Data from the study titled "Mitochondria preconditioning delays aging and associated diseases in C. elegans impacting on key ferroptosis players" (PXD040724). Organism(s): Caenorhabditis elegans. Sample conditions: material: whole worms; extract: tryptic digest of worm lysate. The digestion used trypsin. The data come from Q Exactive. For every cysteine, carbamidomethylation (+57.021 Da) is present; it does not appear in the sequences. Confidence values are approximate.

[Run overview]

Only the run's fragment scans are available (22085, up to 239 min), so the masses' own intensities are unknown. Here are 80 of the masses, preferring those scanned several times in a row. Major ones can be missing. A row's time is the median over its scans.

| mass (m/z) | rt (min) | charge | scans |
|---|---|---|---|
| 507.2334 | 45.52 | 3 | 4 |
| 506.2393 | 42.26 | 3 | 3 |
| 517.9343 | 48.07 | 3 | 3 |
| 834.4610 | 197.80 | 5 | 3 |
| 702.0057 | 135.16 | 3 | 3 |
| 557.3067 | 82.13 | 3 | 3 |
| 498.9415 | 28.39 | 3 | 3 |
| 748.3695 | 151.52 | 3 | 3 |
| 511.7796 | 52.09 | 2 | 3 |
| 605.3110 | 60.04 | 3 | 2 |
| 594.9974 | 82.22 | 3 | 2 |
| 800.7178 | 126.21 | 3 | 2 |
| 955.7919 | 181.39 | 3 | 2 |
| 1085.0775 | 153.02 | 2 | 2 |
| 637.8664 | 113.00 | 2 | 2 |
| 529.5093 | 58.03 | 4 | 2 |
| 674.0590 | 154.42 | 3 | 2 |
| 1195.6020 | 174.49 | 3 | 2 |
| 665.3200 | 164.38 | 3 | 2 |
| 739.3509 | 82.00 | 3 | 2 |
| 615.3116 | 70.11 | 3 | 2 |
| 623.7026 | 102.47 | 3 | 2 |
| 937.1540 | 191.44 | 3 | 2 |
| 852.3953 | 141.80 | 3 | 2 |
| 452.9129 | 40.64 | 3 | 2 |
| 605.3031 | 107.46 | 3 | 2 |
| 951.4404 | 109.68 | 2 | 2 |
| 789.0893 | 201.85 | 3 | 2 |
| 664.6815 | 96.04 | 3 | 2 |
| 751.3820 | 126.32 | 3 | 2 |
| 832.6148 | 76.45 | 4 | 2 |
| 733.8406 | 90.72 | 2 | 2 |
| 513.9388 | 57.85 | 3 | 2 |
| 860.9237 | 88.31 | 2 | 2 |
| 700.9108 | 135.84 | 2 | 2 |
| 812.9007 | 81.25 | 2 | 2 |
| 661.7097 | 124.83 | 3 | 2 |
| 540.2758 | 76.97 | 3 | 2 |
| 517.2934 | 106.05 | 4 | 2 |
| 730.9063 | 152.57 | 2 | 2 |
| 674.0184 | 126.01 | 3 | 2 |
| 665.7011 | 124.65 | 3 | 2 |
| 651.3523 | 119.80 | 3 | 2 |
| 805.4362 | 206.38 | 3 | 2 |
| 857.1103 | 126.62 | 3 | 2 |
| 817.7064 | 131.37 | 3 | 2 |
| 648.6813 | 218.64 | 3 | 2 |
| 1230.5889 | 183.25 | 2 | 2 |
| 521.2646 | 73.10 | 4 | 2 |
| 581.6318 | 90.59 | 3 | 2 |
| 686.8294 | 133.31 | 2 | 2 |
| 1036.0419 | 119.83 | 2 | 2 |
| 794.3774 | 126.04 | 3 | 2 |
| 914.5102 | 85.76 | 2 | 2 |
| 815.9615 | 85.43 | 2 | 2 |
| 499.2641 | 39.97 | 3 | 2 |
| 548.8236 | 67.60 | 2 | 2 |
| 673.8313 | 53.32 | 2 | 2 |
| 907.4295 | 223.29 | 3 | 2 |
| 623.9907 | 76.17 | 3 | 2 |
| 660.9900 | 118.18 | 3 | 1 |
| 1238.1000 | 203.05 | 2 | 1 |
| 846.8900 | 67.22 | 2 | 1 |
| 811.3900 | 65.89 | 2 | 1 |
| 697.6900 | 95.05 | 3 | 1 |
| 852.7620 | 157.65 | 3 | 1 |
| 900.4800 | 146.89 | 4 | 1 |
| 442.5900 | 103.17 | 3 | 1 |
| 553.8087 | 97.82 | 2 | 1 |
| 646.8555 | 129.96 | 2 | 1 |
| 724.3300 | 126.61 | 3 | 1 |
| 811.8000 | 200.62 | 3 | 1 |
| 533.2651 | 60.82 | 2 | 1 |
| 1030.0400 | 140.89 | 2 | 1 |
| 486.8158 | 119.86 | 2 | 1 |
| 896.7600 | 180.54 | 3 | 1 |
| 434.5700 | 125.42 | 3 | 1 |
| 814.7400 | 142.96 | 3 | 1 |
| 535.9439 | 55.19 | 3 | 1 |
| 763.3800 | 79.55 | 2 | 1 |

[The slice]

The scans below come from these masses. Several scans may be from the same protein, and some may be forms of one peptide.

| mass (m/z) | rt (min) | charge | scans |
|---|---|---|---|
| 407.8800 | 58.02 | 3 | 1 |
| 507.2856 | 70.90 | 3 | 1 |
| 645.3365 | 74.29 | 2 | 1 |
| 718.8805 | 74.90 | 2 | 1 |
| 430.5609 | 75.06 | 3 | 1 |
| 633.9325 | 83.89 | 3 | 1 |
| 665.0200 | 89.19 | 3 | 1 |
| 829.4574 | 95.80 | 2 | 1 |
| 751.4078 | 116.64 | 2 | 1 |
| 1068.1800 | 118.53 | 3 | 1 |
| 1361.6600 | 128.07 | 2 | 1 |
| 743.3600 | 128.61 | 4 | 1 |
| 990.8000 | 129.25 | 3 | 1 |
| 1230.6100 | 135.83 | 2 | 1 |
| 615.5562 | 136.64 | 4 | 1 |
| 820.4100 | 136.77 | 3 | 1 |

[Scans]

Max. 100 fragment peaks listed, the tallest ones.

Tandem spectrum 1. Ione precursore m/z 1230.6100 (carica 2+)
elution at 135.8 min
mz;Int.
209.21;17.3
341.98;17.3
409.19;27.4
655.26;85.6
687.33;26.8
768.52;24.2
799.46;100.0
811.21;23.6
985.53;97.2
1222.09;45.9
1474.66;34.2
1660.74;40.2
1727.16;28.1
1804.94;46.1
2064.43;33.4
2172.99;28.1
Sequence: HRDMDYAFLPIDADSIPEVVR at M+1 - 60%
Protein: Vitellogenin-6 (vit-6, P18948), if the peptide is right
Fragment ions: 409.19 b3, 655.26 b5, 799.46 y7, 985.53 y9, 1474.66 b12, 1660.74 b14, 1804.94 y16

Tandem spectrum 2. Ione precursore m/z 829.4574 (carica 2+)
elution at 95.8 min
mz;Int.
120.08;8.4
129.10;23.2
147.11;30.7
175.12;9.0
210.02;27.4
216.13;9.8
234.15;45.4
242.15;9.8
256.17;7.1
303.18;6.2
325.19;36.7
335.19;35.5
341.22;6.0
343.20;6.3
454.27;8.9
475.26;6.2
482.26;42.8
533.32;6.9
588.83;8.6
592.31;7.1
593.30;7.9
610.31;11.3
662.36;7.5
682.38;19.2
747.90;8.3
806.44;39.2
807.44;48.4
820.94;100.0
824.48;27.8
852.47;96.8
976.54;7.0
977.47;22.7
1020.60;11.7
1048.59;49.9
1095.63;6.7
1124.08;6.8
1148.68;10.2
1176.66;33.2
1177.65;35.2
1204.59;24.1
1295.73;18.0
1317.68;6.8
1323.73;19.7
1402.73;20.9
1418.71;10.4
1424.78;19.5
Sequence: RVPTPMGLPVQFTSK - 99%
Protein: Vitellogenin-6 (vit-6, P18948)
Fragment ions: 120.08 imm. F, 129.10 y1-H2O, 147.11 y1, 216.13 y2-H2O, 234.15 y2, 256.17 b2, 325.19 internal PVQ, 335.19 y3, 454.27 b4, 475.26 b9 2+, 482.26 y4, 533.32 b5-H2O, 588.83 b11 2+, 592.31 y5-H2O, 593.30 y5-NH3, 610.31 y5, 662.36 b12 2+, 682.38 b6, 747.90 b14-NH3 2+, 806.44 y7, 820.94 precursor-NH3 2+, 824.48 a8, 852.47 b8, 976.54 y9, 1020.60 a10, 1048.59 b10, 1176.66 b11, 1295.73 a12, 1323.73 b12, 1402.73 y13, 1424.78 b13

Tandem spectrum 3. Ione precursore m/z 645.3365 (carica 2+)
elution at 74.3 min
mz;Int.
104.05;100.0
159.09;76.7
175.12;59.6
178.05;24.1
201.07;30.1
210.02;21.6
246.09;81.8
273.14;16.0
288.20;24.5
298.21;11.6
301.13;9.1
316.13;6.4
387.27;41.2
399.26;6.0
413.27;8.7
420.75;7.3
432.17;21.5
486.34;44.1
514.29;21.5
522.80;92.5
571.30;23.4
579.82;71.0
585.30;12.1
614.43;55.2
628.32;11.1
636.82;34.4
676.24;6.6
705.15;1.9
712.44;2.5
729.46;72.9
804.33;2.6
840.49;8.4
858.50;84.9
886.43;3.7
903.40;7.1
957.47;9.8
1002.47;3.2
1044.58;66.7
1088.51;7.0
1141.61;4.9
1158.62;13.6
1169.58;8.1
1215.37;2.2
Sequence: MNWEDKVVIR - 99%
Protein: Vitellogenin-6 (vit-6, P18948)
Fragment ions: 104.05 imm. M, 159.09 imm. W, 175.12 y1, 246.09 b2, 273.14 internal NW-CO, 288.20 y2, 301.13 internal NW, 316.13 internal WE, 387.27 y3, 420.75 y7-H2O 2+, 432.17 b3, 486.34 y4, 514.29 y8-NH3 2+, 522.80 y8 2+, 571.30 y9-NH3 2+, 579.82 y9 2+, 614.43 y5, 636.82 precursor-NH3 2+, 676.24 b5, 712.44 y6-NH3, 729.46 y6, 804.33 b6, 840.49 y7-H2O, 858.50 y7, 903.40 b7, 1002.47 b8, 1044.58 y8, 1141.61 y9-NH3, 1158.62 y9

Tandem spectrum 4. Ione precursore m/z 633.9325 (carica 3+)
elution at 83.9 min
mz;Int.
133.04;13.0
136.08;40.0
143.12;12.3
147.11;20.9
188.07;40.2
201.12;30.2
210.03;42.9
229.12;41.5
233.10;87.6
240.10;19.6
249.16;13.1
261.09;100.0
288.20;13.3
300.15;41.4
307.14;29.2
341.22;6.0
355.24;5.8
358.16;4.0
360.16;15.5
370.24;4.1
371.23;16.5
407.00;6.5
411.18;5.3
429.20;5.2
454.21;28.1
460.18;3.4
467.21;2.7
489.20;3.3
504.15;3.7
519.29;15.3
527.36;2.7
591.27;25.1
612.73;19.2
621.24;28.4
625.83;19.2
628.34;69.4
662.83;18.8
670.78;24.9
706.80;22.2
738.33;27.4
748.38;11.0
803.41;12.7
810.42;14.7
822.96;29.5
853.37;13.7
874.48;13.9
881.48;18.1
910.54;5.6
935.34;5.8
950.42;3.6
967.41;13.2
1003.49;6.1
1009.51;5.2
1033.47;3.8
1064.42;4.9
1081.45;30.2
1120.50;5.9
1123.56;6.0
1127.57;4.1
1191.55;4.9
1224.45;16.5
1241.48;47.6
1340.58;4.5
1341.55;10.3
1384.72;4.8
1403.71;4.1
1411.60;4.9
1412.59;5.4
Sequence: MEVEAVCNNDFHFCK - 99%
Protein: Vitellogenin-6 (vit-6, P18948)
Fragment ions: 133.04 imm. C(cam), 147.11 y1, 201.12 internal EV-CO, 229.12 internal EV, 233.10 a2, 261.09 b2, 300.15 internal VEA, 307.14 y2, 358.16 internal EVE, 360.16 b3, 429.20 internal EVEA, 454.21 y3, 460.18 internal EAVC, 489.20 b4, 504.15 internal CNND, 591.27 y4, 612.73 y9-NH3 2+, 621.24 y9 2+, 670.78 y10 2+, 738.33 y5, 853.37 y6, 967.41 y7, 1064.42 y8-NH3, 1081.45 y8, 1224.45 y9-NH3, 1241.48 y9, 1340.58 y10, 1411.60 y11, 1412.59 y11 13C

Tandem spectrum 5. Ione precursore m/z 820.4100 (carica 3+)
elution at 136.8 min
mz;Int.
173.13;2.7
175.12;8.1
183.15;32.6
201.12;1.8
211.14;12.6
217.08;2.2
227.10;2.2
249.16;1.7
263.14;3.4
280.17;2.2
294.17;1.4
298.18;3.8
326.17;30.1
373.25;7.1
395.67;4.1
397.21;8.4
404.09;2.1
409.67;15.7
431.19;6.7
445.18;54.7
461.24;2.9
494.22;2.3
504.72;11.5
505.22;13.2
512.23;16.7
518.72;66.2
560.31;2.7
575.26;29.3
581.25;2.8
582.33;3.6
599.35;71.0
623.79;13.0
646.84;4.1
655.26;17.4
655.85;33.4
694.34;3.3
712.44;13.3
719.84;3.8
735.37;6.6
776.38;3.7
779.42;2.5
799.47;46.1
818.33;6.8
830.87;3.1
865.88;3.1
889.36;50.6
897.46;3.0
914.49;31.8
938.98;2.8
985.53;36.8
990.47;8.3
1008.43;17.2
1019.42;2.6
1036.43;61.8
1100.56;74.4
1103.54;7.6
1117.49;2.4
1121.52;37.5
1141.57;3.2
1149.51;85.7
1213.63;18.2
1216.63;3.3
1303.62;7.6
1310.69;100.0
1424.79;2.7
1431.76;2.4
Sequence: HRDMDYAFLPIDADSIPEVVR - 99%
Protein: Vitellogenin-6 (vit-6, P18948)
Fragment ions: 173.13 internal SI-CO, 175.12 y1, 183.15 internal LP-CO, 201.12 internal SI, 211.14 internal LP, 227.10 internal PE, 280.17 internal SIP-H2O, 294.17 b2, 298.18 internal SIP, 326.17 internal PID, 373.25 y3, 397.21 internal PIDA, 409.67 b6 2+, 445.18 b7 2+, 512.23 internal PIDAD, 518.72 b8 2+, 575.26 b9 2+, 582.33 y5-NH3, 599.35 y5, 623.79 b10 2+, 646.84 y12-H2O 2+, 655.26 b5, 655.85 y12 2+, 712.44 y6, 799.47 y7, 818.33 b6, 830.87 b14 2+, 865.88 b15-NH3 2+, 889.36 b7, 897.46 y8-NH3, 914.49 y8, 985.53 y9, 1008.43 a8, 1036.43 b8, 1100.56 y10, 1121.52 a9, 1149.51 b9, 1213.63 y11, 1310.69 y12

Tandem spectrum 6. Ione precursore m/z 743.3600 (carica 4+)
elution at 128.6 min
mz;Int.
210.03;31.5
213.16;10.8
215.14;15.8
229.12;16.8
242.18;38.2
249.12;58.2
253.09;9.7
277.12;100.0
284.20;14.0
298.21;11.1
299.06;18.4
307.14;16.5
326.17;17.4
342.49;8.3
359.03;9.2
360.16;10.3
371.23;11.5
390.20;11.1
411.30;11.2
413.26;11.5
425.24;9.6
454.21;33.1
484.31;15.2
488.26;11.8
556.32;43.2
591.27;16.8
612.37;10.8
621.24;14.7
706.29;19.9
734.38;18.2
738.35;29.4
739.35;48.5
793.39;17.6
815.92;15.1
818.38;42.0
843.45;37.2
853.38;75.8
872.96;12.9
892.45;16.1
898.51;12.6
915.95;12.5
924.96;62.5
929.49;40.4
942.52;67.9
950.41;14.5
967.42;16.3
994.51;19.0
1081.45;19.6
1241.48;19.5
Sequence: FEIKPEVVKMEVEAVCNNDFHFCK at M+1 - 99%
Protein: Vitellogenin-6 (vit-6, P18948)
Fragment ions: 229.12 internal EV, 242.18 internal IK, 249.12 a2, 277.12 b2, 307.14 y2, 326.17 internal PEV, 360.16 internal MEV, 371.23 internal EIK, 390.20 b3, 454.21 y3, 488.26 internal VKME, 591.27 y4, 621.24 y9 2+, 706.29 y11 2+, 738.35 y5, 739.35 y5 13C, 843.45 b7, 853.38 y6, 942.52 b8, 950.41 y15 2+, 967.42 y7, 1081.45 y8, 1241.48 y9

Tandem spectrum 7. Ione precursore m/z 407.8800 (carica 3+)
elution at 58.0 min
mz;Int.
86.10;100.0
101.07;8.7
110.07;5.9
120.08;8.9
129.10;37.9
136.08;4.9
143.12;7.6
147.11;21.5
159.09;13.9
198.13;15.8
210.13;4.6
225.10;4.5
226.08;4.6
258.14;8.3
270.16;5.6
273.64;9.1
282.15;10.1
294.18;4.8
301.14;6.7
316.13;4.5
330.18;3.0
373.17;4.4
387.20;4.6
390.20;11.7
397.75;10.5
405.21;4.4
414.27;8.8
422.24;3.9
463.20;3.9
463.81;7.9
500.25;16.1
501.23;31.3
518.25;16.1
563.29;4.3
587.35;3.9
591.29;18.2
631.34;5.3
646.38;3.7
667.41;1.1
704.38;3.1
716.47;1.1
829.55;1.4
Sequence: KFEWLQNEK - 99%
Protein: Vitellogenin-6 (vit-6, P18948)
Fragment ions: 86.10 imm. L/I, 101.07 imm. Q, 120.08 imm. F, 129.10 y1-H2O, 147.11 y1, 159.09 imm. W, 258.14 y2-H2O, 316.13 internal EW, 373.17 y3-NH3, 387.20 b3-H2O, 390.20 y3, 405.21 b3, 463.20 internal FEW, 500.25 y4-H2O, 501.23 y4-NH3, 518.25 y4, 563.29 a4, 591.29 b4, 631.34 y5, 704.38 b5

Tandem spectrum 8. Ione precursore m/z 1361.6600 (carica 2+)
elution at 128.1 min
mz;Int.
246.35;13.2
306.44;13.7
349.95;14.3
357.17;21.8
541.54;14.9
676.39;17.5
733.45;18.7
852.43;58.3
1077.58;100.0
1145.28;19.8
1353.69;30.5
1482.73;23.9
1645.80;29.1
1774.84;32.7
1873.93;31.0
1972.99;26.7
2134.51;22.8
Sequence: LDQYQTVVEYEFEPKPAQYFAR at M+1 - 80%; LDQYQ(+0.98)TVVEYEFEPKPAQYFAR - 5%
Protein: Vitellogenin-6 (vit-6, P18948)
Fragment ions for the first candidate: 357.17 b3, 852.43 y7, 1077.58 y9, 1353.69 y11, 1482.73 y12, 1645.80 y13, 1774.84 y14, 1873.93 y15, 1972.99 y16

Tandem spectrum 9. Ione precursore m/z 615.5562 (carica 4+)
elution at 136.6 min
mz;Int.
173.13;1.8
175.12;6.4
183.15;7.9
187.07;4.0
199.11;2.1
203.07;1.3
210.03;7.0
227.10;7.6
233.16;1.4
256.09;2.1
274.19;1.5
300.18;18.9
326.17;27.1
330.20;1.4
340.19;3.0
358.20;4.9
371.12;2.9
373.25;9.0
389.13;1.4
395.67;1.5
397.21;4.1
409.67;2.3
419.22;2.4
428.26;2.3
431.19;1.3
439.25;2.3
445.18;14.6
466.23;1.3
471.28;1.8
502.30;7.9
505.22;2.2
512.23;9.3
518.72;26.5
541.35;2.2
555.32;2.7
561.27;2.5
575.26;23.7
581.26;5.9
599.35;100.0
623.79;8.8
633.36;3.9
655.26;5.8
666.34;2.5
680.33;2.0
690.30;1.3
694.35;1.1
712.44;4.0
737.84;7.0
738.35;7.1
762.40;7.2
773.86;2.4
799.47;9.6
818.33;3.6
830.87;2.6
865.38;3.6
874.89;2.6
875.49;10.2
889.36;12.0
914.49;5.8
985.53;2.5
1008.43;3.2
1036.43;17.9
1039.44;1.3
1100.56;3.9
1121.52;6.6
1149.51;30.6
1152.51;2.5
Same neutral mass as scan 5, at another charge and at about the same time. Recurring here: that scan's b14 2+, y1, y3, y5, y7, y8, y9 and y10.
Sequence: HRDMDYAFLPIDADSIPEVVR - 99%
Protein: Vitellogenin-6 (vit-6, P18948)
Fragment ions: 175.12 y1, 187.07 internal DA, 199.11 internal PE-CO, 203.07 internal DS, 227.10 internal PE, 274.19 y2, 300.18 y5 2+, 326.17 internal PID, 340.19 internal IPE, 373.25 y3, 389.13 internal DADS, 397.21 internal PIDA, 409.67 b6 2+, 439.25 internal LPID, 445.18 b7 2+, 502.30 y4, 512.23 internal PIDAD, 518.72 b8 2+, 575.26 b9 2+, 599.35 y5, 623.79 b10 2+, 655.26 b5, 680.33 b11 2+, 737.84 b12 2+, 738.35 b12 2+ 13C, 799.47 y7, 818.33 b6, 830.87 b14 2+, 865.38 b15-H2O 2+, 889.36 b7, 914.49 y8, 985.53 y9, 1008.43 a8, 1036.43 b8, 1100.56 y10, 1121.52 a9, 1149.51 b9

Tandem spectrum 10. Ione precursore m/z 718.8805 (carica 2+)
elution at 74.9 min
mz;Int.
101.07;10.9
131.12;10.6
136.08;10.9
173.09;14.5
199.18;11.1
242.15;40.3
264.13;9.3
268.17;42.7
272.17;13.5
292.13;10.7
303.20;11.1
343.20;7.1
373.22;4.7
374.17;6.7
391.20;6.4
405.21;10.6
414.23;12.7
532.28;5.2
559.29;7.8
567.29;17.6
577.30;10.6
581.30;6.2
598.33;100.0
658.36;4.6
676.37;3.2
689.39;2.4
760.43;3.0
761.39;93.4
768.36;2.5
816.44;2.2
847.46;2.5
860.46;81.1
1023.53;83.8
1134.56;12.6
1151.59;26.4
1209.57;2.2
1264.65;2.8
Sequence: ATIQYVYPQTPR - 99%
Protein: Vitellogenin-6 (vit-6, P18948)
Fragment ions: 101.07 imm. Q, 136.08 imm. Y, 173.09 b2, 242.15 internal IQ, 264.13 internal QY-CO, 268.17 b3-H2O, 272.17 y2, 292.13 internal QY, 343.20 internal TIQ, 373.22 y3, 391.20 internal QYV, 405.21 internal IQY, 414.23 b4, 559.29 b5-H2O, 567.29 y9-H2O 2+, 577.30 b5, 581.30 y5-NH3, 598.33 y5, 658.36 b6-H2O, 676.37 b6, 761.39 y6, 860.46 y7, 1023.53 y8, 1134.56 y9-NH3, 1151.59 y9

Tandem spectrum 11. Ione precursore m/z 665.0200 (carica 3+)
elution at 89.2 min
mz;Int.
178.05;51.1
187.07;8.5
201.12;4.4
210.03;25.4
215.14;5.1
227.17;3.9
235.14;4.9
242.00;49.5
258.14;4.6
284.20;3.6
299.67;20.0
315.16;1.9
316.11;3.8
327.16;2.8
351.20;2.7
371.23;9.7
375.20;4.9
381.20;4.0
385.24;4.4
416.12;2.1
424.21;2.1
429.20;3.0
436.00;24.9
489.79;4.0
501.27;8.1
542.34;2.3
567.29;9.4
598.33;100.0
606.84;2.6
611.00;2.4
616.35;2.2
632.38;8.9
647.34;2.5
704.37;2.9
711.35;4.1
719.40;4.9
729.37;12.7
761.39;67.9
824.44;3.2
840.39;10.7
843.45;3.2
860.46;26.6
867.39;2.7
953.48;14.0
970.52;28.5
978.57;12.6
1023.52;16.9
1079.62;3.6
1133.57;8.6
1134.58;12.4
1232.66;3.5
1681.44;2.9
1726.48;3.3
Against scan 10, the neutral mass is about 556.29 Da heavier. The peaks in common include scan 10's y5, y6, y7 and y8. Moved by the same mass: scan 10's b2 to 729.37 (b7 here), b4 to 970.52 (b9 here), b5 to 1133.57 (b10 here), b6 to 1232.66 (b11 here).
Sequence: GEELKATIQYVYPQTPR - 99%
Protein: Vitellogenin-6 (vit-6, P18948)
Fragment ions: 187.07 b2, 215.14 internal TI, 299.67 y5 2+, 316.11 b3, 327.16 internal PQT, 371.23 internal ELK, 381.20 y6 2+, 429.20 b4, 501.27 y4, 567.29 b10 2+, 598.33 y5, 729.37 b7, 761.39 y6, 824.44 b8-H2O, 843.45 y7-NH3, 860.46 y7, 953.48 b9-NH3, 970.52 b9, 1023.52 y8, 1133.57 b10, 1134.58 y9-NH3, 1232.66 b11

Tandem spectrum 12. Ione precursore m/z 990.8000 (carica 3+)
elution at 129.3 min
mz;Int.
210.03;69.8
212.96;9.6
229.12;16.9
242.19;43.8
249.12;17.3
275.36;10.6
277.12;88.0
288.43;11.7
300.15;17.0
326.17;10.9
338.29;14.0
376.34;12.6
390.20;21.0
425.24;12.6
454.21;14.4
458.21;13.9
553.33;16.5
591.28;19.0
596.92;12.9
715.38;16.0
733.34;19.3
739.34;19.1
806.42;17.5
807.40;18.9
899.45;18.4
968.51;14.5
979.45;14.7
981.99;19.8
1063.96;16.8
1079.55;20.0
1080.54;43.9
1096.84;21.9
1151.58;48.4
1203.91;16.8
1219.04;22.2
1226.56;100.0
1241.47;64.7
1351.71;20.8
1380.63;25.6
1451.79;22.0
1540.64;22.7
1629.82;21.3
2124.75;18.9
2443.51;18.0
Sequence: FEIKPEVVKMEVEAVCNNDFHFCK at M+1 - 90%
Protein: Vitellogenin-6 (vit-6, P18948)
Fragment ions: 249.12 a2, 277.12 b2, 300.15 internal VEA, 326.17 internal PEV, 390.20 b3, 425.24 internal PEVV, 454.21 y3, 591.28 y4, 715.38 b12 2+, 806.42 b14-H2O 2+, 1063.96 y17 2+, 1226.56 y20 2+, 1241.47 y9, 1540.64 y12

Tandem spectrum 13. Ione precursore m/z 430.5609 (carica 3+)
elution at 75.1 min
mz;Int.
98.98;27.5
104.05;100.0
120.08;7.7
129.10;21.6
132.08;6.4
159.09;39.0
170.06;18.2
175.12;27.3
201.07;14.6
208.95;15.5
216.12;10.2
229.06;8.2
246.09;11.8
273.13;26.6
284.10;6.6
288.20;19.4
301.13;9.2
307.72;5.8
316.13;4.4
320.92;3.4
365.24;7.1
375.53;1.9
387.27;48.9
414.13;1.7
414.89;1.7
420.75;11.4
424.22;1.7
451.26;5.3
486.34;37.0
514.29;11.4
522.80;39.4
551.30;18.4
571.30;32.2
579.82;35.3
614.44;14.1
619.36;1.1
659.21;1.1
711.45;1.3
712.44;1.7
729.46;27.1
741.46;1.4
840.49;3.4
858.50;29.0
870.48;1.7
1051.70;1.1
The same neutral mass as scan 3, at another charge. The peaks in common include scan 3's y2, y3, y4, y5, y6, y7, y8 2+ and y9 2+.
Sequence: MNWEDKVVIR - 99%
Protein: Vitellogenin-6 (vit-6, P18948)
Fragment ions: 104.05 imm. M, 159.09 imm. W, 175.12 y1, 229.06 b2-NH3, 246.09 b2, 273.13 internal NW-CO, 288.20 y2, 301.13 internal NW, 307.72 y5 2+, 316.13 internal WE, 365.24 y6 2+, 387.27 y3, 420.75 y7-H2O 2+, 486.34 y4, 514.29 y8-NH3 2+, 522.80 y8 2+, 571.30 y9-NH3 2+, 579.82 y9 2+, 614.44 y5, 659.21 b5-NH3, 711.45 y6-H2O, 712.44 y6-NH3, 729.46 y6, 840.49 y7-H2O, 858.50 y7

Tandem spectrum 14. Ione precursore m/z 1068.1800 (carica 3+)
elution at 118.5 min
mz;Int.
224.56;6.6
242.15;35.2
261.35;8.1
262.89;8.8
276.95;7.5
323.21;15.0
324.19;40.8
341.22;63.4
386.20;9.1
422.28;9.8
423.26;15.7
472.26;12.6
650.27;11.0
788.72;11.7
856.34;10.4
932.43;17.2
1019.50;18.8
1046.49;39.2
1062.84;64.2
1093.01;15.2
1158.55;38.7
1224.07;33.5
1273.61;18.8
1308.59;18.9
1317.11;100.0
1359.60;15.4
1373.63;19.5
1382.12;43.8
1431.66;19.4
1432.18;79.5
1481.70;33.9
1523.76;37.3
Sequence: QLVVMGEMNYGENTIHININGQQSQEQK - 90%
Protein: Vitellogenin-6 (vit-6, P18948)
Fragment ions: 242.15 b2, 323.21 b3-H2O, 324.19 b3-NH3, 341.22 b3, 386.20 y3-H2O, 422.28 b4-H2O, 423.26 b4-NH3, 932.43 y8, 1019.50 y18 2+, 1046.49 y9, 1273.61 y11, 1373.63 y24-NH3 2+, 1382.12 y24 2+, 1431.66 y25 2+, 1523.76 y13

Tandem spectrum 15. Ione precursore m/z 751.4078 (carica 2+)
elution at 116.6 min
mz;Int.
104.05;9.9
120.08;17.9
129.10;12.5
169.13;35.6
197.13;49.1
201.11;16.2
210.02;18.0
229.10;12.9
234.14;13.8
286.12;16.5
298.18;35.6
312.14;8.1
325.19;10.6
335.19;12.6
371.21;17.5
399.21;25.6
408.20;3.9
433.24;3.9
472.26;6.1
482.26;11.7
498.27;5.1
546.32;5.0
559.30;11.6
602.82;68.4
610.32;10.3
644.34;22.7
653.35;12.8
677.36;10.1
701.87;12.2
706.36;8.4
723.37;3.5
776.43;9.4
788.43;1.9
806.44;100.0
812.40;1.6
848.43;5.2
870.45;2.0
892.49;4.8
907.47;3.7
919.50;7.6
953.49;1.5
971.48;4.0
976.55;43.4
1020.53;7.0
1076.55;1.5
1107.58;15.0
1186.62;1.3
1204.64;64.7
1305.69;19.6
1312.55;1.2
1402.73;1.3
Compared with scan 2, the neutral mass is about 156.10 Da lighter. The peaks in common include scan 2's y2, y3, y4, y5, y7, y9 and y13. Moved by the same mass: scan 2's b4 to 298.18 (b3 here), b10 to 892.49 (b9 here).
Sequence: VPTPMGLPVQFTSK - 99%
Protein: Vitellogenin-6 (vit-6, P18948)
Fragment ions: 104.05 imm. M, 120.08 imm. F, 129.10 y1-H2O, 169.13 a2, 197.13 b2, 201.11 internal PM-CO, 229.10 internal PM, 234.14 y2, 286.12 internal PMG, 298.18 b3, 325.19 internal PVQ, 335.19 y3, 399.21 internal PMGL, 472.26 internal PVQF, 482.26 y4, 602.82 y11 2+, 610.32 y5, 644.34 y12-H2O 2+, 653.35 y12 2+, 701.87 y13 2+, 788.43 y7-H2O, 806.44 y7, 892.49 b9, 976.55 y9, 1107.58 y10, 1186.62 y11-H2O, 1204.64 y11, 1305.69 y12, 1402.73 y13

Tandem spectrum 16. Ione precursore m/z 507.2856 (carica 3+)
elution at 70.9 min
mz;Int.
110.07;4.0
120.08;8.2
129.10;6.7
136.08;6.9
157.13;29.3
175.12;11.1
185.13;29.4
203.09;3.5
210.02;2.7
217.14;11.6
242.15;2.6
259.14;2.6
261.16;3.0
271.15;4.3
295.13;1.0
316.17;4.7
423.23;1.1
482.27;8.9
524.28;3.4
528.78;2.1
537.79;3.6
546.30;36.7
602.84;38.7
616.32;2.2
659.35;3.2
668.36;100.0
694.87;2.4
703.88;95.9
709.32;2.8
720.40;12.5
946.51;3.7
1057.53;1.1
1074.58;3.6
Sequence: IAMIQSRPVTFTR - 99%
Protein: Vitellogenin-6 (vit-6, P18948)
Fragment ions: 120.08 imm. F, 157.13 a2, 175.12 y1, 185.13 b2, 203.09 internal AM, 242.15 internal IQ, 259.14 y2-NH3, 316.17 b3, 423.23 y3, 482.27 y8 2+, 524.28 y4, 537.79 y9-NH3 2+, 546.30 y9 2+, 602.84 y10 2+, 659.35 y11-H2O 2+, 668.36 y11 2+, 694.87 y12-H2O 2+, 703.88 y12 2+, 720.40 y6, 946.51 y8-NH3, 1074.58 y9-NH3

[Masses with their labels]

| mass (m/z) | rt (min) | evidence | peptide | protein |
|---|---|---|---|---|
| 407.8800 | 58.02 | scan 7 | KFEWLQNEK | vit-6 |
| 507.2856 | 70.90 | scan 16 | IAMIQSRPVTFTR | vit-6 |
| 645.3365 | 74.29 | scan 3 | MNWEDKVVIR | vit-6 |
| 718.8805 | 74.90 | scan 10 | ATIQYVYPQTPR | vit-6 |
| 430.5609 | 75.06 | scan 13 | MNWEDKVVIR | vit-6 |
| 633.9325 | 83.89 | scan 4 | MEVEAVCNNDFHFCK | vit-6 |
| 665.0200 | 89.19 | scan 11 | GEELKATIQYVYPQTPR | vit-6 |
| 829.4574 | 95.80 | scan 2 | RVPTPMGLPVQFTSK | vit-6 |
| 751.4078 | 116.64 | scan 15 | VPTPMGLPVQFTSK | vit-6 |
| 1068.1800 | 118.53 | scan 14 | QLVVMGEMNYGENTIHININGQQSQEQK | vit-6 |
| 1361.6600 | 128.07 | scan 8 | LDQYQTVVEYEFEPKPAQYFAR at M+1 (uncertain) | vit-6 |
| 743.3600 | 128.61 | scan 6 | FEIKPEVVKMEVEAVCNNDFHFCK at M+1 | vit-6 |
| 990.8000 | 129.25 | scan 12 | FEIKPEVVKMEVEAVCNNDFHFCK at M+1 | vit-6 |
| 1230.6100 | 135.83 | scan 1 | HRDMDYAFLPIDADSIPEVVR at M+1 (uncertain) | vit-6, if the peptide is right |
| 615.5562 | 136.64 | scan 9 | HRDMDYAFLPIDADSIPEVVR | vit-6 |
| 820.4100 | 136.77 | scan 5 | HRDMDYAFLPIDADSIPEVVR | vit-6 |

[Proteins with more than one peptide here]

- Scans 2, 3, 4, 5, 6, 7, 8, 9, 10, 11, 12, 13, 14, 15 and 16: 12 peptides of Vitellogenin-6 (vit-6, P18948). These scans cover residues 805-825, 862-876, 949-958, 970-982, 1101-1109, 1117-1140, 1145-1161, 1173-1200 and 1221-1242 of its 1651 residues. Scan 1 may belong here too.